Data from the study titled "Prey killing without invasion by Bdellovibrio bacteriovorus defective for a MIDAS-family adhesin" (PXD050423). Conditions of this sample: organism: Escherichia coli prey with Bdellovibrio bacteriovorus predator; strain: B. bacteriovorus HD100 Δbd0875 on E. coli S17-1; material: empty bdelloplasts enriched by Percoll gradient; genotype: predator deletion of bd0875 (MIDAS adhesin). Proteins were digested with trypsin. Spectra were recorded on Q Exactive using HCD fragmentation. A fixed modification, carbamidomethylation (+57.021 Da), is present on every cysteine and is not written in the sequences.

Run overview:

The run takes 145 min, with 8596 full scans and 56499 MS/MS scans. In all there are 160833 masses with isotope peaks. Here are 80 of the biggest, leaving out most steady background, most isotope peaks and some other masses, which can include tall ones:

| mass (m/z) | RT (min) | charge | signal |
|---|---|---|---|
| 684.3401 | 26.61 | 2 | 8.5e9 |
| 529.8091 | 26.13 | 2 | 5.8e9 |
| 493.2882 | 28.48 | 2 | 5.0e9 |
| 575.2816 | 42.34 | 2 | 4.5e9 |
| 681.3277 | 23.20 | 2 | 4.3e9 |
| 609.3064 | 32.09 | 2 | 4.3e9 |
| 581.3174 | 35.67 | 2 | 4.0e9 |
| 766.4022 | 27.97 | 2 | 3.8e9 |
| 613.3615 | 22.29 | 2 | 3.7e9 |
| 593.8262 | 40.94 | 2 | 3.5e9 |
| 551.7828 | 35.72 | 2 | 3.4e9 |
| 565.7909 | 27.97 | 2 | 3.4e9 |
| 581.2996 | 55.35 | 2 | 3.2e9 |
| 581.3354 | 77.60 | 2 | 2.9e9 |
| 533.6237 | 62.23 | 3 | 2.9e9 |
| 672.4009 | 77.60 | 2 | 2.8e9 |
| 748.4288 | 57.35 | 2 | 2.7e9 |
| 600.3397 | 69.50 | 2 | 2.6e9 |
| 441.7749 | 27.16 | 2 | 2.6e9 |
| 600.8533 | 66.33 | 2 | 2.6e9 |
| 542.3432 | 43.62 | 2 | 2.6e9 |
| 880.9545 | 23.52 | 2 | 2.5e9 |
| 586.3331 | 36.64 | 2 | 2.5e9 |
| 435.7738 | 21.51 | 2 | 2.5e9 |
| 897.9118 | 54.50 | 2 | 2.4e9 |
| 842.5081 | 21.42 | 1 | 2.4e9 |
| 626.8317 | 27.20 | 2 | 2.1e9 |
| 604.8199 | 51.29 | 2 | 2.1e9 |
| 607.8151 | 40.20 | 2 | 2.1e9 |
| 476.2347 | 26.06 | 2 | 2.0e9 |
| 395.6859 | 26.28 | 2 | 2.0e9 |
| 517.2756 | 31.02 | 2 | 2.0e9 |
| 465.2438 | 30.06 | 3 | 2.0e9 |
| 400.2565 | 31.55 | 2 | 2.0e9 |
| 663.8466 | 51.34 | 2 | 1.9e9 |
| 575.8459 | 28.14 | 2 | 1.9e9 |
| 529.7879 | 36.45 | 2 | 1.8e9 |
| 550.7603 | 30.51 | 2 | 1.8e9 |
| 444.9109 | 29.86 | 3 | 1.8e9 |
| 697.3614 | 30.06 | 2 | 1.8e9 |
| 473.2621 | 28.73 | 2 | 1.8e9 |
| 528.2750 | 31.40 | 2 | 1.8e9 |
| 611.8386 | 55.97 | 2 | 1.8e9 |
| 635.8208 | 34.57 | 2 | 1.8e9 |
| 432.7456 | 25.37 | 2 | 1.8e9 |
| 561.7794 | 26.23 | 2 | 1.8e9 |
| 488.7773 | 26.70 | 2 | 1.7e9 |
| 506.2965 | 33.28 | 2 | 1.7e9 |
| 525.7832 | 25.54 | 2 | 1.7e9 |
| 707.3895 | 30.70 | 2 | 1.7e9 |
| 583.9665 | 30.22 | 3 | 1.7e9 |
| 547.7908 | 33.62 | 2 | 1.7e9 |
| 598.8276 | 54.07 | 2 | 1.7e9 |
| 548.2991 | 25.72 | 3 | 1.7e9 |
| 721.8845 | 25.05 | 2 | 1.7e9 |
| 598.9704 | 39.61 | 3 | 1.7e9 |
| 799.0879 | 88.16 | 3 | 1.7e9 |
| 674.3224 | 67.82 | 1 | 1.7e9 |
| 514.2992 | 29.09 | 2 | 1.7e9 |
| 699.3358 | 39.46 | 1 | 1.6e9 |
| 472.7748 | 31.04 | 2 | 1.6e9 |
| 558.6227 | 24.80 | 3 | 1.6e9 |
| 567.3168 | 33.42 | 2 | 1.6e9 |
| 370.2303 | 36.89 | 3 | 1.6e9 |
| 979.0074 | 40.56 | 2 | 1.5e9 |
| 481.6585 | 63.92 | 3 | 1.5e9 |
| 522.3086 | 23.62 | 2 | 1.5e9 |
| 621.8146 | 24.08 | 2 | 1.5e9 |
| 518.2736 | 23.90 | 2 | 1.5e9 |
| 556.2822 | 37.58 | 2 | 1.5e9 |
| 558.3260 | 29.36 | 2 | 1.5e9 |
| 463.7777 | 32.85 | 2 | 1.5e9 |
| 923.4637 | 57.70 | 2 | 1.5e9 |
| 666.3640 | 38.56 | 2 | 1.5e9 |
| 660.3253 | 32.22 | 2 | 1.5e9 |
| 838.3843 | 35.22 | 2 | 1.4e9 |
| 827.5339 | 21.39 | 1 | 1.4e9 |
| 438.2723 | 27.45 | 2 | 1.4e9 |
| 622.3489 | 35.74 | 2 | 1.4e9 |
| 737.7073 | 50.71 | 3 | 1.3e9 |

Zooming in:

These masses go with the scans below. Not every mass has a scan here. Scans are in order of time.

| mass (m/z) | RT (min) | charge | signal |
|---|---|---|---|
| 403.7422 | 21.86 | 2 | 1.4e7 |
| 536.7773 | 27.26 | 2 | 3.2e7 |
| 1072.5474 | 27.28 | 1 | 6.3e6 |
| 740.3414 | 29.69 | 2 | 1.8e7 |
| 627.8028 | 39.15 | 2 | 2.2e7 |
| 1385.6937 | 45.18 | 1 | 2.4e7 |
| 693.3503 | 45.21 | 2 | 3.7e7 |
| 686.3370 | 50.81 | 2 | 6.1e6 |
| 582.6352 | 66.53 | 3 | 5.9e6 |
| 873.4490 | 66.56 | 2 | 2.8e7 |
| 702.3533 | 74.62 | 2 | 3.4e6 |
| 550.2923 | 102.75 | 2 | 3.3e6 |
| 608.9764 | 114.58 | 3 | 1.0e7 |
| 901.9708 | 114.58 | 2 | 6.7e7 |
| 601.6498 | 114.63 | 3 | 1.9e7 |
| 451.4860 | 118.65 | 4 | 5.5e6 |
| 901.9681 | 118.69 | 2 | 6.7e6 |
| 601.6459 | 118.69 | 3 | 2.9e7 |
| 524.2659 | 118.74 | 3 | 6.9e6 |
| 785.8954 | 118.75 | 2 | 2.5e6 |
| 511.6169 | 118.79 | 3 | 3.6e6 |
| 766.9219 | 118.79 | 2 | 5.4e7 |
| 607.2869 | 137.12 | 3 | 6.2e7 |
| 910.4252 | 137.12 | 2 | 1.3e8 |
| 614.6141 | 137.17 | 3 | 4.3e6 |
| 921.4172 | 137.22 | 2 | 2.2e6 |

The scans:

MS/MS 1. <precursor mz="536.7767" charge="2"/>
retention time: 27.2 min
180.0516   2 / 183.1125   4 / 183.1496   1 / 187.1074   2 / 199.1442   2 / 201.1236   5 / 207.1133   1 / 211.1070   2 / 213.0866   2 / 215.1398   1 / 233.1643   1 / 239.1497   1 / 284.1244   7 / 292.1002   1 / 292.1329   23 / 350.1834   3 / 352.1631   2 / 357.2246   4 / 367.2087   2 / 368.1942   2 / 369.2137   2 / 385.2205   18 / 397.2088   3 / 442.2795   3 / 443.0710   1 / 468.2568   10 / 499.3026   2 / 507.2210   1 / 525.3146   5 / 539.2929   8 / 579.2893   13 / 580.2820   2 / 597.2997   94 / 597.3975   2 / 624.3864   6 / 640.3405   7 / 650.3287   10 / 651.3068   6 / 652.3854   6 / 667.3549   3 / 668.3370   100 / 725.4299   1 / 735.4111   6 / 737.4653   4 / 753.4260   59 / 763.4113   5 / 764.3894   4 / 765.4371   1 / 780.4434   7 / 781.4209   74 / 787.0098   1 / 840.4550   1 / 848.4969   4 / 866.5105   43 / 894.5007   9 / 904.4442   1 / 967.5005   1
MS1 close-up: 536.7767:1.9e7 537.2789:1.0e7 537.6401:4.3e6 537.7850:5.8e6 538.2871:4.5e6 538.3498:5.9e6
Sequences that fit:
1) EVRPDAIIC [near certain, 99%]
Annotation: 292.1329 = y2 | 385.2205 = b3 | 597.2997 = b5 | 668.3370 = b6 | 781.4209 = b7 | 894.5007 = b8 | 211.1070 = b2-H2O | 367.2087 = b3-H2O | 368.1942 = b3-NH3 | 579.2893 = b5-H2O | 650.3287 = b6-H2O | 651.3068 = b6-NH3 | 763.4113 = b7-H2O | 764.3894 = b7-NH3 | 201.1236 = a2 | 357.2246 = a3 | 640.3405 = a6 | 753.4260 = a7 | 866.5105 = a8 | 213.0866 = internal PD | 284.1244 = internal PDA | 397.2088 = internal PDAI | 468.2568 = internal VRPD

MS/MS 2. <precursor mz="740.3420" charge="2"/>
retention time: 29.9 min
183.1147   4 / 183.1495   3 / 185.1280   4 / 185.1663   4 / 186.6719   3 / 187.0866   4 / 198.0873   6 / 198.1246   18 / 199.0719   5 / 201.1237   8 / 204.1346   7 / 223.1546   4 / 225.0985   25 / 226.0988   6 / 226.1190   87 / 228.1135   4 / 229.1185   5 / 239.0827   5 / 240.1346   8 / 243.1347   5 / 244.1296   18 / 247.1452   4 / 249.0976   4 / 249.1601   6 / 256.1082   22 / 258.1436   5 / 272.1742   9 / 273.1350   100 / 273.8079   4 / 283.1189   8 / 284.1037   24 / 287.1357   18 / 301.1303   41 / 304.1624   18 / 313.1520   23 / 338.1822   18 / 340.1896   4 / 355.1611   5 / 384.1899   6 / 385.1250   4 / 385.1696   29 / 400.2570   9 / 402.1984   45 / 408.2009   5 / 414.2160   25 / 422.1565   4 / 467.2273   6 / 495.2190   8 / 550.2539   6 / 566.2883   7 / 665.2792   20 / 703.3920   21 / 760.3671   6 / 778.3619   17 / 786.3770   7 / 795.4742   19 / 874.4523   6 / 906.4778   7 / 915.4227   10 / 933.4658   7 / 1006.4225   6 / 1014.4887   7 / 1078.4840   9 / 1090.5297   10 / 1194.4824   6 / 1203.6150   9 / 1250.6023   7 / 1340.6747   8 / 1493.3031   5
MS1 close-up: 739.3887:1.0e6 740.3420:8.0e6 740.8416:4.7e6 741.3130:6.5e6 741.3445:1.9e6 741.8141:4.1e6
Sequences that fit:
1) NWIDKEEYPQSA [likely, 80%]
Annotation: 402.1984 = y4 | 301.1303 = b2 | 414.2160 = b3 | 786.3770 = b6 | 915.4227 = b7 | 1078.4840 = b8 | 287.1357 = y3-H2O | 384.1899 = y4-H2O | 385.1696 = y4-NH3 | 283.1189 = b2-H2O | 284.1037 = b2-NH3 | 273.1350 = a2 | 313.1520 = internal PQS | 422.1565 = internal EEY | 550.2539 = internal KEEY

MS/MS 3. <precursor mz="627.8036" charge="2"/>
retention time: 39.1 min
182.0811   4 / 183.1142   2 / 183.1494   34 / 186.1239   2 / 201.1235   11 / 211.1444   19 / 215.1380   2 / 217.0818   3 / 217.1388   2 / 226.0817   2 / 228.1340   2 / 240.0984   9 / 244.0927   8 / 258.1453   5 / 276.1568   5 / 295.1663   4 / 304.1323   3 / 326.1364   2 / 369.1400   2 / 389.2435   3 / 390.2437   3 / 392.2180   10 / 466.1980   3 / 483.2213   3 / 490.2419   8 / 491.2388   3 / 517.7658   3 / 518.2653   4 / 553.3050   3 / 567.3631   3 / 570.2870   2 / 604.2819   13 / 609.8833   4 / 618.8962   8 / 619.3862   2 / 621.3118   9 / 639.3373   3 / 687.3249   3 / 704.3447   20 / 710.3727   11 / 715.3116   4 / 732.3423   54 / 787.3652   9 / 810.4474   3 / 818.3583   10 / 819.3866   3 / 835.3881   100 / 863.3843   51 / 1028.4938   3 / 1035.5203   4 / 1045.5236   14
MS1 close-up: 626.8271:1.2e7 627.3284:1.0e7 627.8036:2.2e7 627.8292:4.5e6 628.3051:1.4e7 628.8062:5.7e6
Sequences that fit:
1) RGFEGGQMPLY [near certain, 99%]
Annotation: 182.0811 = y1 | 295.1663 = y2 | 392.2180 = y3 | 490.2419 = b4 | 604.2819 = b6 | 732.3423 = b7 | 863.3843 = b8 | 715.3116 = b7-NH3 | 704.3447 = a7 | 835.3881 = a8 | 226.0817 = internal EGG-H2O | 244.0927 = internal EGG

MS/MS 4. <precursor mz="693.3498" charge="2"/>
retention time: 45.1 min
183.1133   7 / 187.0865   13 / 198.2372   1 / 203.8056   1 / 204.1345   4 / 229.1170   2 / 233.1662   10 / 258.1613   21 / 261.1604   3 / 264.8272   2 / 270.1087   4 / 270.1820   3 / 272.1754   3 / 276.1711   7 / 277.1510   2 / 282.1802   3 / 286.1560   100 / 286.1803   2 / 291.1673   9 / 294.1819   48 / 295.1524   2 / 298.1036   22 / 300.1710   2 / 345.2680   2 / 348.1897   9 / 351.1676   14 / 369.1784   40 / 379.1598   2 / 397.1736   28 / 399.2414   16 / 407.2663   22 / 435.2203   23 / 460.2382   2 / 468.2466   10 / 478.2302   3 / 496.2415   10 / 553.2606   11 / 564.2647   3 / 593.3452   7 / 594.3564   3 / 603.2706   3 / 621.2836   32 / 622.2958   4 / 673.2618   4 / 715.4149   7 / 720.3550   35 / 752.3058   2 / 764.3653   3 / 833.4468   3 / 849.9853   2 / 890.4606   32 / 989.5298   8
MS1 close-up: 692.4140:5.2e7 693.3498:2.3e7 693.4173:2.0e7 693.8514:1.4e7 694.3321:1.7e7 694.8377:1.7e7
Sequences that fit:
1) [-17.0265]-QGEVVGIVGESGSGK [near certain, 99%]
Annotation: 204.1345 = y2 | 291.1673 = y3 | 348.1897 = y4 | 435.2203 = y5 | 564.2647 = y6 | 621.2836 = y7 | 720.3550 = y8 | 833.4468 = y9 | 890.4606 = y10 | 989.5298 = y11 | 298.1036 = b3 | 397.1736 = b4 | 496.2415 = b5 | 553.2606 = b6 | 603.2706 = y7-H2O | 379.1598 = b4-H2O | 478.2302 = b5-H2O | 270.1087 = a3 | 369.1784 = a4 | 468.2466 = a5 | 270.1820 = internal VGI

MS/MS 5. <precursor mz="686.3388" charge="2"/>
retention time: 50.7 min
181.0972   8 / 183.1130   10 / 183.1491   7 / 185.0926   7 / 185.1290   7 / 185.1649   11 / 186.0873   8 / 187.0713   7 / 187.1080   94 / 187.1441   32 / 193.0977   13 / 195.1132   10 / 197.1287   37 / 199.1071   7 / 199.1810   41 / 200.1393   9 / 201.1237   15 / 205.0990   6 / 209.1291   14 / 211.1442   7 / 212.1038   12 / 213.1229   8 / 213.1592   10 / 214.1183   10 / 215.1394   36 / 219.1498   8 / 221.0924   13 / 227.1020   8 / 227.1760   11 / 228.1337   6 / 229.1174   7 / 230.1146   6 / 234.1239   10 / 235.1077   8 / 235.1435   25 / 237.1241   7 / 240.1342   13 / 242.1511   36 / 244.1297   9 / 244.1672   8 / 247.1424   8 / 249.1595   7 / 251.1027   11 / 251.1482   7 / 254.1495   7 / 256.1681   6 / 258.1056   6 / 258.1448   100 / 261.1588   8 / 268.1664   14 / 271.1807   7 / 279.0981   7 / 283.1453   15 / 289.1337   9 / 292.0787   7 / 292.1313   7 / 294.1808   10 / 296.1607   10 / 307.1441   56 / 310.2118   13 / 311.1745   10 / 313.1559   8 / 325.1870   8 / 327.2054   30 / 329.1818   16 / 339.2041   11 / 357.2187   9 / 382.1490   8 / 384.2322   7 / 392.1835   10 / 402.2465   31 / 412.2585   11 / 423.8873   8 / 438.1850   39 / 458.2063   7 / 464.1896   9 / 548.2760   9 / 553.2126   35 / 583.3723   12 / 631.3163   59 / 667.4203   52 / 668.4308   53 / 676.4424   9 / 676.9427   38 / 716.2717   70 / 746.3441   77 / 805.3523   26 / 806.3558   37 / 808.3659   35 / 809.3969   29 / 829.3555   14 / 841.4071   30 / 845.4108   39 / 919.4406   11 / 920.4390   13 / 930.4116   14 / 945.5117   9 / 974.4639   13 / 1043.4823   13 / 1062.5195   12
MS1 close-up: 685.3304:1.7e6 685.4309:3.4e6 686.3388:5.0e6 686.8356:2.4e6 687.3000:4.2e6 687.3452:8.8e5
Sequences that fit:
1) SVAALTIYDMCK [near certain, 99%]
Annotation: 307.1441 = y2 | 438.1850 = y3 | 553.2126 = y4 | 716.2717 = y5 | 829.3555 = y6 | 930.4116 = y7 | 1043.4823 = y8 | 187.1080 = b2 | 258.1448 = b3 | 329.1818 = b4 | 289.1337 = y2-H2O | 240.1342 = b3-H2O | 311.1745 = b4-H2O | 242.1511 = internal VAA | 256.1681 = internal AAL | 392.1835 = internal IYD

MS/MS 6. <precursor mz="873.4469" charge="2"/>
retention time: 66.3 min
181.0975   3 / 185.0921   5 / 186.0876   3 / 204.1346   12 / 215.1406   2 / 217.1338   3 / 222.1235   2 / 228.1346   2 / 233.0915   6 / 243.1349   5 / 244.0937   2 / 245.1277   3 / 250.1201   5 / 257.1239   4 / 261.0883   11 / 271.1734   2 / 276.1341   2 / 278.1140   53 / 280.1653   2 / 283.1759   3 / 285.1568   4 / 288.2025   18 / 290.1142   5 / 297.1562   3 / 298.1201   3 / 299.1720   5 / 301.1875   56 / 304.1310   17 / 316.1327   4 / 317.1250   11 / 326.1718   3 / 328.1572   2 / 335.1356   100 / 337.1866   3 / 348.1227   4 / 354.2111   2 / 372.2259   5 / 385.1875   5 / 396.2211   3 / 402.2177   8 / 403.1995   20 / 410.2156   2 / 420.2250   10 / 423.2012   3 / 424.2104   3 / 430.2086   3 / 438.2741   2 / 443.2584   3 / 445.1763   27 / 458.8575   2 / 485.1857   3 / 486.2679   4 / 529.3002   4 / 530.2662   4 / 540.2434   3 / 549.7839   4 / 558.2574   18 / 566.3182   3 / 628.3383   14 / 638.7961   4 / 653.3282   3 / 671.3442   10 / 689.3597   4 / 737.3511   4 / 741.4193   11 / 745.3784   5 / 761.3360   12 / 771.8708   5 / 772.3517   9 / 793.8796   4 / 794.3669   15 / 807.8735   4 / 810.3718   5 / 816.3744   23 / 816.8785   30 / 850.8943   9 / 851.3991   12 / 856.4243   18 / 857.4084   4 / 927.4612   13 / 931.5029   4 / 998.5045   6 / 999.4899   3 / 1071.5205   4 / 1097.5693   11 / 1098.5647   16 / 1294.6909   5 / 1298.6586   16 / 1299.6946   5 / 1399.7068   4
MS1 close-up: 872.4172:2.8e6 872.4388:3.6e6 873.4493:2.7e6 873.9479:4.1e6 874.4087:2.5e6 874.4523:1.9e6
Sequences that fit:
1) YNGLPSMEILGQAAPGK [near certain, 99%]
Annotation: 204.1346 = y2 | 301.1875 = y3 | 372.2259 = y4 | 443.2584 = y5 | 628.3383 = y7 | 741.4193 = y8 | 1298.6586 = y13 | 278.1140 = b2 | 335.1356 = b3 | 283.1759 = y3-H2O | 354.2111 = y4-H2O | 1097.5693 = y11-NH3 | 261.0883 = b2-NH3 | 317.1250 = b3-H2O | 430.2086 = b4-H2O | 250.1201 = a2 | 257.1239 = internal GQA | 285.1568 = internal NGL | 297.1562 = internal AAPG | 298.1201 = internal PSM-H2O | 299.1720 = internal LGQ | 316.1327 = internal PSM | 348.1227 = internal SME | 445.1763 = internal PSME | 558.2574 = internal PSMEI | 671.3442 = internal PSMEIL

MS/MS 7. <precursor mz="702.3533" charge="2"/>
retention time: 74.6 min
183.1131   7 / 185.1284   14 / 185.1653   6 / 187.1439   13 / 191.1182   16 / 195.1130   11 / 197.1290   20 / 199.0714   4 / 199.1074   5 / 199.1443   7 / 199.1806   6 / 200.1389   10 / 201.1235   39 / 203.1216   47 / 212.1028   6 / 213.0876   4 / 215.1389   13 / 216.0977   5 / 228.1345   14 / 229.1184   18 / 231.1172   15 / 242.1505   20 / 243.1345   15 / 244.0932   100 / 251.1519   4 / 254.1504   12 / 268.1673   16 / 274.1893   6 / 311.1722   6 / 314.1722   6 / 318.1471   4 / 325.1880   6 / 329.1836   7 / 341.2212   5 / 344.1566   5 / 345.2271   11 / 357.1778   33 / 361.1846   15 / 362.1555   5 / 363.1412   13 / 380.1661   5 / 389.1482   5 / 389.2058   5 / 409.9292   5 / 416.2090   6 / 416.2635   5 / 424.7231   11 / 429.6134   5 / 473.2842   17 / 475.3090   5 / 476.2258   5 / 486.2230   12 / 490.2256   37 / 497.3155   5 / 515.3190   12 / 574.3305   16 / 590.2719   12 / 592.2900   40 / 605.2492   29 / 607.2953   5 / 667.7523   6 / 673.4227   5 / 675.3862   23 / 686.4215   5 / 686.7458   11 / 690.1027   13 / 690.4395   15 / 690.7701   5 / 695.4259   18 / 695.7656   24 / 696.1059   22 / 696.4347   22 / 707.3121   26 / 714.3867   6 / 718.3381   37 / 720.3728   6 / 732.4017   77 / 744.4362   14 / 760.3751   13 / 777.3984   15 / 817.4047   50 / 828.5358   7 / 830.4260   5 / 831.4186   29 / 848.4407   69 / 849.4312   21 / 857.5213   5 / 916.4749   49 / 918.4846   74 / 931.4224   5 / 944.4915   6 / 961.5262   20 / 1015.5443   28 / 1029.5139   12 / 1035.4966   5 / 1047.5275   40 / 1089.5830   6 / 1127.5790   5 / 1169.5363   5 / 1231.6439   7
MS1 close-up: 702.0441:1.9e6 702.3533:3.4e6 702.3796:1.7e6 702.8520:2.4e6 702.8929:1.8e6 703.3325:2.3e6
Sequences that fit:
1) [+43.0058]-EALEWGTTGAGLR [very likely, 90%]
Annotation: 345.2271 = y3 | 416.2635 = y4 | 473.2842 = y5 | 574.3305 = y6 | 675.3862 = y7 | 732.4017 = y8 | 918.4846 = y9 | 1047.5275 = y10 | 1231.6439 = y12 | 244.0932 = b2 | 357.1778 = b3 | 486.2230 = b4 | 931.4224 = b8 | 714.3867 = y8-H2O | 1029.5139 = y10-H2O | 216.0977 = a2 | 329.1836 = a3 | 242.1505 = internal AGL | 314.1722 = internal ALE

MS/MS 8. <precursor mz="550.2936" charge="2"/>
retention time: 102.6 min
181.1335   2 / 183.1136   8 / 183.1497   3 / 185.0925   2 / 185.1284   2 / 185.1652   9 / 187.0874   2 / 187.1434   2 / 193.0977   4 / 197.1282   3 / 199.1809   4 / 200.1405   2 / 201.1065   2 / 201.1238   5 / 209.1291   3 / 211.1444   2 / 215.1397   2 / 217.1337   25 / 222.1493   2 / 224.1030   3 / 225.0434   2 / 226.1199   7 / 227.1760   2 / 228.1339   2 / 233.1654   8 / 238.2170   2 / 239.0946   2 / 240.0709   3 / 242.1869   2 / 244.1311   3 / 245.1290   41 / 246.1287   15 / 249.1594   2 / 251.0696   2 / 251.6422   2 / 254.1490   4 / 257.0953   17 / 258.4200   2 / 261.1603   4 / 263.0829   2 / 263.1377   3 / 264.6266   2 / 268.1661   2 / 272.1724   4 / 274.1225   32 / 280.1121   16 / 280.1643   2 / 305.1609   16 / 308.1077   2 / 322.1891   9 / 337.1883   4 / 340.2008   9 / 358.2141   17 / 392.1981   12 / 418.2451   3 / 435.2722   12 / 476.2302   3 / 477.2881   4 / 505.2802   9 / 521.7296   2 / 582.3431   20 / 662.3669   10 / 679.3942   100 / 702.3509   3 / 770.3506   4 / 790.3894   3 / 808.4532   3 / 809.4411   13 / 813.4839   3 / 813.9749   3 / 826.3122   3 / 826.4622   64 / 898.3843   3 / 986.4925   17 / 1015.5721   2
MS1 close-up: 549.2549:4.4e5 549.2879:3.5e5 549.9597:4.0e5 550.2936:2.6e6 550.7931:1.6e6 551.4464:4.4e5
Sequences that fit:
1) LCFPFIFR [near certain, 99%]
Annotation: 322.1891 = y2 | 435.2722 = y3 | 582.3431 = y4 | 679.3942 = y5 | 340.2008 = y5 2+ | 826.4622 = y6 | 986.4925 = y7 | 274.1225 = b2 | 305.1609 = y2-NH3 | 418.2451 = y3-NH3 | 662.3669 = y5-NH3 | 809.4411 = y6-NH3 | 246.1287 = a2 | 217.1337 = internal FP-CO | 233.1654 = internal FI-CO | 245.1290 = internal FP | 261.1603 = internal FI | 280.1121 = internal CF-CO | 308.1077 = internal CF | 358.2141 = internal PFI | 392.1981 = internal FPF | 505.2802 = internal FPFI

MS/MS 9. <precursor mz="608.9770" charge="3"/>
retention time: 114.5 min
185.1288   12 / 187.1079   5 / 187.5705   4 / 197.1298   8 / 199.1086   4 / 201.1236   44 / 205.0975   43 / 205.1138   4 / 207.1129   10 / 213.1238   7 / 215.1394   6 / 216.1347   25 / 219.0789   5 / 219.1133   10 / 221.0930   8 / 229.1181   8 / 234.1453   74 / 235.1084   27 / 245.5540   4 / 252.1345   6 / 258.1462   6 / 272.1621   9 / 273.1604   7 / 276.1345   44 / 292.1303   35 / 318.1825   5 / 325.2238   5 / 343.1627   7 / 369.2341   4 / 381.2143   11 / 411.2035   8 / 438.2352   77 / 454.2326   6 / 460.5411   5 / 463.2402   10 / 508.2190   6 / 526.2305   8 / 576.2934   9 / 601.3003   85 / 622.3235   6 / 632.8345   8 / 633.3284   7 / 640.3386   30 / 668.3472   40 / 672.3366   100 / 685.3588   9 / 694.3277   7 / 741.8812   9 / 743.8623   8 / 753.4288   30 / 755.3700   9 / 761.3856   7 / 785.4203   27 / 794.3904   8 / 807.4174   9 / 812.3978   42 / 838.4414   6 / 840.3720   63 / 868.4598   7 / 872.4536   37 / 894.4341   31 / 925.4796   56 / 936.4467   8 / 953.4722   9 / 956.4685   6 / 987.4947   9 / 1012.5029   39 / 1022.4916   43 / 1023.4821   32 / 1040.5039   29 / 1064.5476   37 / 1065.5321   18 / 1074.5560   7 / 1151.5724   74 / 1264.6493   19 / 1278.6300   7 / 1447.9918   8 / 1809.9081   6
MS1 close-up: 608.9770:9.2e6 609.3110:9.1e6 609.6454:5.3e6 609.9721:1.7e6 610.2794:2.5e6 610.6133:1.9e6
Sequences that fit: none found

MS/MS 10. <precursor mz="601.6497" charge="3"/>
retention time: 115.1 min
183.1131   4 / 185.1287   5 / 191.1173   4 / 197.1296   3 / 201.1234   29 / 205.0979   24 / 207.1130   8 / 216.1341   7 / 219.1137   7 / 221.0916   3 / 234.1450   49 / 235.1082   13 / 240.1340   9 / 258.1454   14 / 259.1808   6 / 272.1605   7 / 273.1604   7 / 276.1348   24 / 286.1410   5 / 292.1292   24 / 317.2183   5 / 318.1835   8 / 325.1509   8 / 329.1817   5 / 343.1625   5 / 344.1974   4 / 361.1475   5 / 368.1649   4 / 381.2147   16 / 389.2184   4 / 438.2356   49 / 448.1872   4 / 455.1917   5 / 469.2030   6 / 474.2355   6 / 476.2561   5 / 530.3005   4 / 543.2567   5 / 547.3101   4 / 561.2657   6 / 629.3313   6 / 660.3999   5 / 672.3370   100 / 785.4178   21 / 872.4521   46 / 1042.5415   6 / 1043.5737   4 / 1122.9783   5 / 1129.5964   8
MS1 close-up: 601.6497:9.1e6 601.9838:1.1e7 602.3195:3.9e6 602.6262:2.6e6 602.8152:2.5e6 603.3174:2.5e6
Sequences that fit:
1) GDLGFALSGISIAYGFSK [near certain, 99%]
Annotation: 234.1450 = y2 | 381.2147 = y3 | 438.2356 = y4 | 672.3370 = y6 | 785.4178 = y7 | 872.4521 = y8 | 1129.5964 = y11 | 286.1410 = b3 | 343.1625 = b4 | 561.2657 = b6 | 216.1341 = y2-H2O | 325.1509 = b4-H2O | 543.2567 = b6-H2O | 258.1454 = a3 | 183.1131 = internal LS-H2O | 185.1287 = internal AL | 191.1173 = internal FA-CO | 201.1234 = internal LS | 205.0979 = internal GF | 207.1130 = internal AY-CO | 219.1137 = internal FA | 221.0916 = internal YG | 235.1082 = internal AY | 272.1605 = internal ALS | 276.1348 = internal GFA | 292.1292 = internal AYG | 318.1835 = internal LGF | 329.1817 = internal ALSG | 389.2184 = internal LGFA | 455.1917 = internal YGFS

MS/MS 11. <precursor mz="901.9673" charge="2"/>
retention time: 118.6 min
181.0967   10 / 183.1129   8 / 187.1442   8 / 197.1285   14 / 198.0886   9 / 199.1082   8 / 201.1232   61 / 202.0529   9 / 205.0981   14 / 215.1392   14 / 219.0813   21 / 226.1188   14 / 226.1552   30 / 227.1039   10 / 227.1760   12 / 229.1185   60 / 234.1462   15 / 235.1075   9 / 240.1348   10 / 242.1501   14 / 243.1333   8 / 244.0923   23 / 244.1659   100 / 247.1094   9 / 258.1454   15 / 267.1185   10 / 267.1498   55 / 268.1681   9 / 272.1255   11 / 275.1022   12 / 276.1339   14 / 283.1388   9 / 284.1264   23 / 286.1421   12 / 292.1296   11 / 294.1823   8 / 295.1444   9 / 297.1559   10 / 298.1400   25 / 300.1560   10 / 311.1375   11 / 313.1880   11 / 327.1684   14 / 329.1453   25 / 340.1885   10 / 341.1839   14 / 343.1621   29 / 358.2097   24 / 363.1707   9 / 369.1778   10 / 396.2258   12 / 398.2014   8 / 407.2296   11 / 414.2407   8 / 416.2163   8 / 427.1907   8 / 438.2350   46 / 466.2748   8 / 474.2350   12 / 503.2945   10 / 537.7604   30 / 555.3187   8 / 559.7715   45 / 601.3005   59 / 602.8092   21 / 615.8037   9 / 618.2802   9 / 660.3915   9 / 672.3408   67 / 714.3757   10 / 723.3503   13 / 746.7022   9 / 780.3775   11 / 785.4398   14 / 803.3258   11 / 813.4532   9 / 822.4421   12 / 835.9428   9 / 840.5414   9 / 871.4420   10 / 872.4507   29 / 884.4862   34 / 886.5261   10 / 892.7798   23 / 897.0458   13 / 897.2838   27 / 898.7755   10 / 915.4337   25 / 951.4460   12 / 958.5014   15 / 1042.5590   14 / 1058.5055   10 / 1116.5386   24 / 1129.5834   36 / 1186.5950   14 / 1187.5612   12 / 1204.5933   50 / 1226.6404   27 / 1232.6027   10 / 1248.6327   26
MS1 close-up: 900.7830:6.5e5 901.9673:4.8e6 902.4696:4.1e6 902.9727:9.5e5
The same neutral mass as scan 10, at another charge, but 3 min later. Recurring here: scan 10's b3, b4, y2, y4, y6, y8 and y11.
Sequences that fit:
1) GDLGFALSGISIAYGFSK [near certain, 99%]
Annotation: 234.1462 = y2 | 438.2350 = y4 | 601.3005 = y5 | 672.3408 = y6 | 872.4507 = y8 | 1042.5590 = y10 | 1129.5834 = y11 | 286.1421 = b3 | 343.1621 = b4 | 258.1454 = a3

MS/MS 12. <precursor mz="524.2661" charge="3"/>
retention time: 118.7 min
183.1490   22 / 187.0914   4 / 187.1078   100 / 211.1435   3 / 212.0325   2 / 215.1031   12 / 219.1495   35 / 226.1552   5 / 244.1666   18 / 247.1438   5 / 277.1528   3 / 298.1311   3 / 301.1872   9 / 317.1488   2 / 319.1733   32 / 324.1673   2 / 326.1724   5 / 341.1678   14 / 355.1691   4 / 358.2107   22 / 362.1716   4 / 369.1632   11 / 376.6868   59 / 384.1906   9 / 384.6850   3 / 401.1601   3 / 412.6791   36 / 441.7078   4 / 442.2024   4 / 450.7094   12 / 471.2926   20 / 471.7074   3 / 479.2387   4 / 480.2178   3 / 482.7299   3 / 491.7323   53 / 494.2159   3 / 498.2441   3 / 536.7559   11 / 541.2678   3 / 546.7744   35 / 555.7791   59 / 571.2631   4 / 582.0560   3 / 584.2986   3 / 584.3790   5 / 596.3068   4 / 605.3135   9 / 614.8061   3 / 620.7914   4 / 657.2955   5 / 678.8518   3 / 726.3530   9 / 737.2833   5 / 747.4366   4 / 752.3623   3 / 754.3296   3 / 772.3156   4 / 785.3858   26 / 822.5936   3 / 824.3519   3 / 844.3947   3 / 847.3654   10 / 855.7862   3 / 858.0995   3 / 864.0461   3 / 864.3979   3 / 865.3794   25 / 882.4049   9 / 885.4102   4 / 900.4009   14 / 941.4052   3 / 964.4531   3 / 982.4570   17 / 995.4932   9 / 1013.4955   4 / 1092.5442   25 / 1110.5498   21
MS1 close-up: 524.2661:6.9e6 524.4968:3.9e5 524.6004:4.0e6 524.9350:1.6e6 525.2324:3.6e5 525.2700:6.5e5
Sequences that fit:
1) DVFVPIDYIIGGPK and a calcium ion in place of two protons (+37.947 Da), position not fixed by the fragments [very likely, 90%]
Annotation: 244.1666 = y2 | 301.1872 = y3 | 358.2107 = y4 | 471.2926 = y5 | 584.3790 = y6 | 747.4366 = y7 | 900.4009 = y8 | 450.7094 = y8 2+ | 1013.4955 = y9 | 1110.5498 = y10 | 555.7791 = y10 2+ | 605.3135 = y11 2+ | 678.8518 = y12 2+ | 215.1031 = b2 | 362.1716 = b3 | 824.3519 = b7 | 226.1552 = y2-H2O | 882.4049 = y8-H2O | 441.7078 = y8-H2O 2+ | 442.2024 = y8-NH3 2+ | 995.4932 = y9-H2O | 498.2441 = y9-H2O 2+ | 1092.5442 = y10-H2O | 546.7744 = y10-H2O 2+ | 596.3068 = y11-H2O 2+ | 187.1078 = a2 | 183.1490 = internal PI-CO | 211.1435 = internal PI | 219.1495 = internal VF-CO | 247.1438 = internal VF | 277.1528 = internal YI

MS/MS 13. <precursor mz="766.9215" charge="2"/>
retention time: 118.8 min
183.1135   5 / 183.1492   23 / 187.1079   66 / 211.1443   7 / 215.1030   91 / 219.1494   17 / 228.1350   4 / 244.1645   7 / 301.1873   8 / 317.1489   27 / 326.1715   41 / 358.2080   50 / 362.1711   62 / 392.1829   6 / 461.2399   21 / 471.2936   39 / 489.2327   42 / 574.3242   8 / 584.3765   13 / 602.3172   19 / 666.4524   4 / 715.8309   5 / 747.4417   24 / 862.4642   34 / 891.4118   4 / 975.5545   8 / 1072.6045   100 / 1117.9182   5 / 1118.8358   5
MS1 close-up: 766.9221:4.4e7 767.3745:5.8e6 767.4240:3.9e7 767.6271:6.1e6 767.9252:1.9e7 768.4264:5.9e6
Against scan 12, this peptide measures about 37.95 Da lighter. The peaks in common include that scan's b2, b3, y2, y3, y4, y5, y6 and y7. Shifted by that mass: scan 12's y8 to 862.4642, y9 to 975.5545, y10 to 1072.6045.
Sequences that fit:
1) DVFVPIDYIIGGPK [near certain, 99%]
Annotation: 244.1645 = y2 | 301.1873 = y3 | 358.2080 = y4 | 471.2936 = y5 | 584.3765 = y6 | 747.4417 = y7 | 862.4642 = y8 | 975.5545 = y9 | 1072.6045 = y10 | 215.1030 = b2 | 362.1711 = b3 | 461.2399 = b4 | 187.1079 = a2 | 183.1492 = internal PI-CO | 211.1443 = internal PI | 228.1350 = internal IGG | 326.1715 = internal PID | 392.1829 = internal IDY | 489.2327 = internal PIDY | 602.3172 = internal PIDYI

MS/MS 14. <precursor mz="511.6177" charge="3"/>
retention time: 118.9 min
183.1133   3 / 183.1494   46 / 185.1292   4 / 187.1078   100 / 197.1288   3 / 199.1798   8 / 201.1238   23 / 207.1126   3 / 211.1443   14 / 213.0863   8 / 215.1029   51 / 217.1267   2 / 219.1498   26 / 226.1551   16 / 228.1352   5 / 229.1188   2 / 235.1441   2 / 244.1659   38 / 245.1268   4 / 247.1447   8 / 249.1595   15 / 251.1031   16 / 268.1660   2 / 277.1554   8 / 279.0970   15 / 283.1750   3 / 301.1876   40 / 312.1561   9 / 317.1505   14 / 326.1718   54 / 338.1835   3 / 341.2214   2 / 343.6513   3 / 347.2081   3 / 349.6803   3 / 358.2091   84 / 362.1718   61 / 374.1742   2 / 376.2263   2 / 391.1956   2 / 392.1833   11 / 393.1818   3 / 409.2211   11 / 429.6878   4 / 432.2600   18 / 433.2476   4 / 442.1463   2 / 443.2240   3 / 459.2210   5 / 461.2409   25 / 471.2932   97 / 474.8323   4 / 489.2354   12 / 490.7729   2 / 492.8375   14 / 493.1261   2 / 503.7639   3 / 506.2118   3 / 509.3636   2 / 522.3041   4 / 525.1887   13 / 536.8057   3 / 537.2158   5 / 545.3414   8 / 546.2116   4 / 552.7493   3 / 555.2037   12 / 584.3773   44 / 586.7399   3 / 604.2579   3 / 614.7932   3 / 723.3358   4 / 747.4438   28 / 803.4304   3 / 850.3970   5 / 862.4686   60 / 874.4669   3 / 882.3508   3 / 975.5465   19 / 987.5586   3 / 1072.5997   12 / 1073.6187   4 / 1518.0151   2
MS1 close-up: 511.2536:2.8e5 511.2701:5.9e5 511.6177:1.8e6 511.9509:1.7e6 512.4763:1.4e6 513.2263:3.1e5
The same neutral mass as scan 13, in a different charge state and at about the same time. Shared peaks include that scan's y3, y4, y5, y6, y7, y8, y9 and y10.
Sequences that fit:
1) DVFVPIDYIIGGPK [near certain, 99%]
Annotation: 244.1659 = y2 | 301.1876 = y3 | 358.2091 = y4 | 471.2932 = y5 | 584.3773 = y6 | 747.4438 = y7 | 862.4686 = y8 | 975.5465 = y9 | 1072.5997 = y10 | 536.8057 = y10 2+ | 215.1029 = b2 | 362.1718 = b3 | 461.2409 = b4 | 226.1551 = y2-H2O | 283.1750 = y3-H2O | 187.1078 = a2 | 433.2476 = a4 | 183.1494 = internal PI-CO | 197.1288 = internal VP | 201.1238 = internal ID-CO | 211.1443 = internal PI | 219.1498 = internal VF-CO | 228.1352 = internal IGG | 229.1188 = internal ID | 247.1447 = internal VF | 249.1595 = internal YI-CO | 251.1031 = internal DY-CO | 277.1554 = internal YI | 279.0970 = internal DY | 326.1718 = internal PID | 341.2214 = internal IIGG | 392.1833 = internal IDY | 489.2354 = internal PIDY

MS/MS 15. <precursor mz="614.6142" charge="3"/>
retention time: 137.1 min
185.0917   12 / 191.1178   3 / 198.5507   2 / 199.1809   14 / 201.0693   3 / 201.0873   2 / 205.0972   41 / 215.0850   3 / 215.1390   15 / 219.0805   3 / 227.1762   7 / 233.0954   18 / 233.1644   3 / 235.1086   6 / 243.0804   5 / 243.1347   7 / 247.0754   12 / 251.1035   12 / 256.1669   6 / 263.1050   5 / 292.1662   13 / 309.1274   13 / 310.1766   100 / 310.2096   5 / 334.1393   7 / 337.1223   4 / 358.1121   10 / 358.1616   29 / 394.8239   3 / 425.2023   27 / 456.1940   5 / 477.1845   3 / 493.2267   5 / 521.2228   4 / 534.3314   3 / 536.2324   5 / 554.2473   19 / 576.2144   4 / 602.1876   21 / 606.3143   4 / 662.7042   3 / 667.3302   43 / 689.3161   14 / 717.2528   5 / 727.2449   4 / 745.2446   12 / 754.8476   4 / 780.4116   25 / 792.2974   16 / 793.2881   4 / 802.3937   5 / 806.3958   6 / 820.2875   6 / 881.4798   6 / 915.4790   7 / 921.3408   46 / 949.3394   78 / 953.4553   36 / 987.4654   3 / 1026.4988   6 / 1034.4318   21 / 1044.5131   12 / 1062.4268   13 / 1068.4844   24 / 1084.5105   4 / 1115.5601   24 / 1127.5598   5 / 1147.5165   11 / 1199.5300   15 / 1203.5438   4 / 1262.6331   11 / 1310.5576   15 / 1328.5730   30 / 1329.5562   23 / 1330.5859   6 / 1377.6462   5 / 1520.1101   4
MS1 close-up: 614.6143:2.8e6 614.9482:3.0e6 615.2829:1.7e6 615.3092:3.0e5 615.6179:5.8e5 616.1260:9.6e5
Sequences that fit:
1) GFEMDFAELLLEDYK plus a sodium ion in place of a proton (+21.982 Da), site not determined [very likely, 90%]
Annotation: 310.1766 = y2 | 425.2023 = y3 | 554.2473 = y4 | 667.3302 = y5 | 780.4116 = y6 | 1044.5131 = y8 | 1115.5601 = y9 | 1262.6331 = y10 | 1377.6462 = y11 | 754.8476 = y12 2+ | 205.0972 = b2 | 334.1393 = b3 | 949.3394 = b8 | 1062.4268 = b9 | 292.1662 = y2-H2O | 536.2324 = y4-H2O | 1026.4988 = y8-H2O | 921.3408 = a8 | 1034.4318 = a9 | 199.1809 = internal LL-CO | 215.1390 = internal LE-CO | 219.0805 = internal MD-CO | 227.1762 = internal LL | 235.1086 = internal DF-CO | 243.1347 = internal LE | 247.0754 = internal MD | 263.1050 = internal DF | 358.1616 = internal LED | 521.2228 = internal LEDY

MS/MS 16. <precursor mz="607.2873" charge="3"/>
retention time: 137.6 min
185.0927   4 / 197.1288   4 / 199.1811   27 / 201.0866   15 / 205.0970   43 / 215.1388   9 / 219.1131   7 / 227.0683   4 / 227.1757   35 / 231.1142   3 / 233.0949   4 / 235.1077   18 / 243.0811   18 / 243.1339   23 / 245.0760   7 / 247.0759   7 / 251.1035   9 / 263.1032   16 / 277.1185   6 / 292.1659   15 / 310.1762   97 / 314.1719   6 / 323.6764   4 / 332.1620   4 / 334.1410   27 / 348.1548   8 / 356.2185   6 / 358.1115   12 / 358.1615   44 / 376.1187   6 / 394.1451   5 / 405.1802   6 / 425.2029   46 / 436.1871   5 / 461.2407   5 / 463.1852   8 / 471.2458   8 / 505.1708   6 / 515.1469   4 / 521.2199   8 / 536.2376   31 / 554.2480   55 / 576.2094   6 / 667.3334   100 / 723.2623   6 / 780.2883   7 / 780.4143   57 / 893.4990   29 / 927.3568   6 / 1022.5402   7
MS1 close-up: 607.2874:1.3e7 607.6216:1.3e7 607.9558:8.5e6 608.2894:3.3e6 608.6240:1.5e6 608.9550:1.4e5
Relative to scan 15, this peptide measures about 21.98 Da lighter. Shared peaks include that scan's b2, b3, y2, y3, y4, y5 and y6. Shifted by that mass: that scan's b8 to 927.3568, y8 to 1022.5402.
Sequences that fit:
1) GFEMDFAELLLEDYK [near certain, 99%]
Annotation: 310.1762 = y2 | 425.2029 = y3 | 554.2480 = y4 | 667.3334 = y5 | 780.4143 = y6 | 893.4990 = y7 | 1022.5402 = y8 | 205.0970 = b2 | 334.1410 = b3 | 927.3568 = b8 | 292.1659 = y2-H2O | 536.2376 = y4-H2O | 199.1811 = internal LL-CO | 201.0866 = internal AE | 215.1388 = internal EL-CO | 219.1131 = internal FA | 227.0683 = internal ED-H2O | 227.1757 = internal LL | 235.1077 = internal DF-CO | 243.1339 = internal EL | 245.0760 = internal ED | 247.0759 = internal MD | 263.1032 = internal DF | 277.1185 = internal FE | 314.1719 = internal AEL | 348.1548 = internal FAE | 356.2185 = internal ELL | 358.1615 = internal LED | 376.1187 = internal EMD | 394.1451 = internal MDF | 461.2407 = internal FAEL | 463.1852 = internal DFAE | 471.2458 = internal LLED

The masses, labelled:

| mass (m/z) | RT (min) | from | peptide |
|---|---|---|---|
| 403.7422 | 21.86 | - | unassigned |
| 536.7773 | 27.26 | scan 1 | EVRPDAIIC |
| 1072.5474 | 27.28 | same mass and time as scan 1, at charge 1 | EVRPDAIIC |
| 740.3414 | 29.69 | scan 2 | NWIDKEEYPQSA (uncertain) |
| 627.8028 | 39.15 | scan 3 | RGFEGGQMPLY |
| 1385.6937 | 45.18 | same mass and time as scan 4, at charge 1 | [-17.0265]-QGEVVGIVGESGSGK |
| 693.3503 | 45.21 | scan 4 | [-17.0265]-QGEVVGIVGESGSGK |
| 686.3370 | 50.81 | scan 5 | SVAALTIYDMCK |
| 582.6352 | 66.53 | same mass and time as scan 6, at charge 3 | YNGLPSMEILGQAAPGK |
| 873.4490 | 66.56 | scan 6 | YNGLPSMEILGQAAPGK |
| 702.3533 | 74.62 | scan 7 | [+43.0058]-EALEWGTTGAGLR |
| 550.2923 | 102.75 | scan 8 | LCFPFIFR |
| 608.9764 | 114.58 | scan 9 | unassigned |
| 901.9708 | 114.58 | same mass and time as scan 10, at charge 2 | GDLGFALSGISIAYGFSK |
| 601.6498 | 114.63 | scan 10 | GDLGFALSGISIAYGFSK |
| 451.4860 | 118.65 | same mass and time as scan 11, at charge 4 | GDLGFALSGISIAYGFSK |
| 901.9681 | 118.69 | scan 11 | GDLGFALSGISIAYGFSK |
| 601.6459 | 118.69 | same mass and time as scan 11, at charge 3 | GDLGFALSGISIAYGFSK |
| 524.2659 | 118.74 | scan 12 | DVFVPIDYIIGGPK with a calcium ion in place of two protons (+37.947 Da) (unlocalised) |
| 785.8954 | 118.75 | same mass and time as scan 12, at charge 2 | DVFVPIDYIIGGPK plus a calcium ion in place of two protons (+37.947 Da), site not determined |
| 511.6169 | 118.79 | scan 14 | DVFVPIDYIIGGPK |
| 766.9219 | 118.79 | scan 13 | DVFVPIDYIIGGPK |
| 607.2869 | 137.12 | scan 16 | GFEMDFAELLLEDYK |
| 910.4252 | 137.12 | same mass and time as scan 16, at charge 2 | GFEMDFAELLLEDYK |
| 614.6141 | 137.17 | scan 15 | GFEMDFAELLLEDYK, carrying a sodium ion in place of a proton (+21.982 Da) at an undetermined site |
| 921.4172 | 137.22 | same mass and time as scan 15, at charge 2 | GFEMDFAELLLEDYK + a sodium ion in place of a proton (+21.982 Da) (site open) |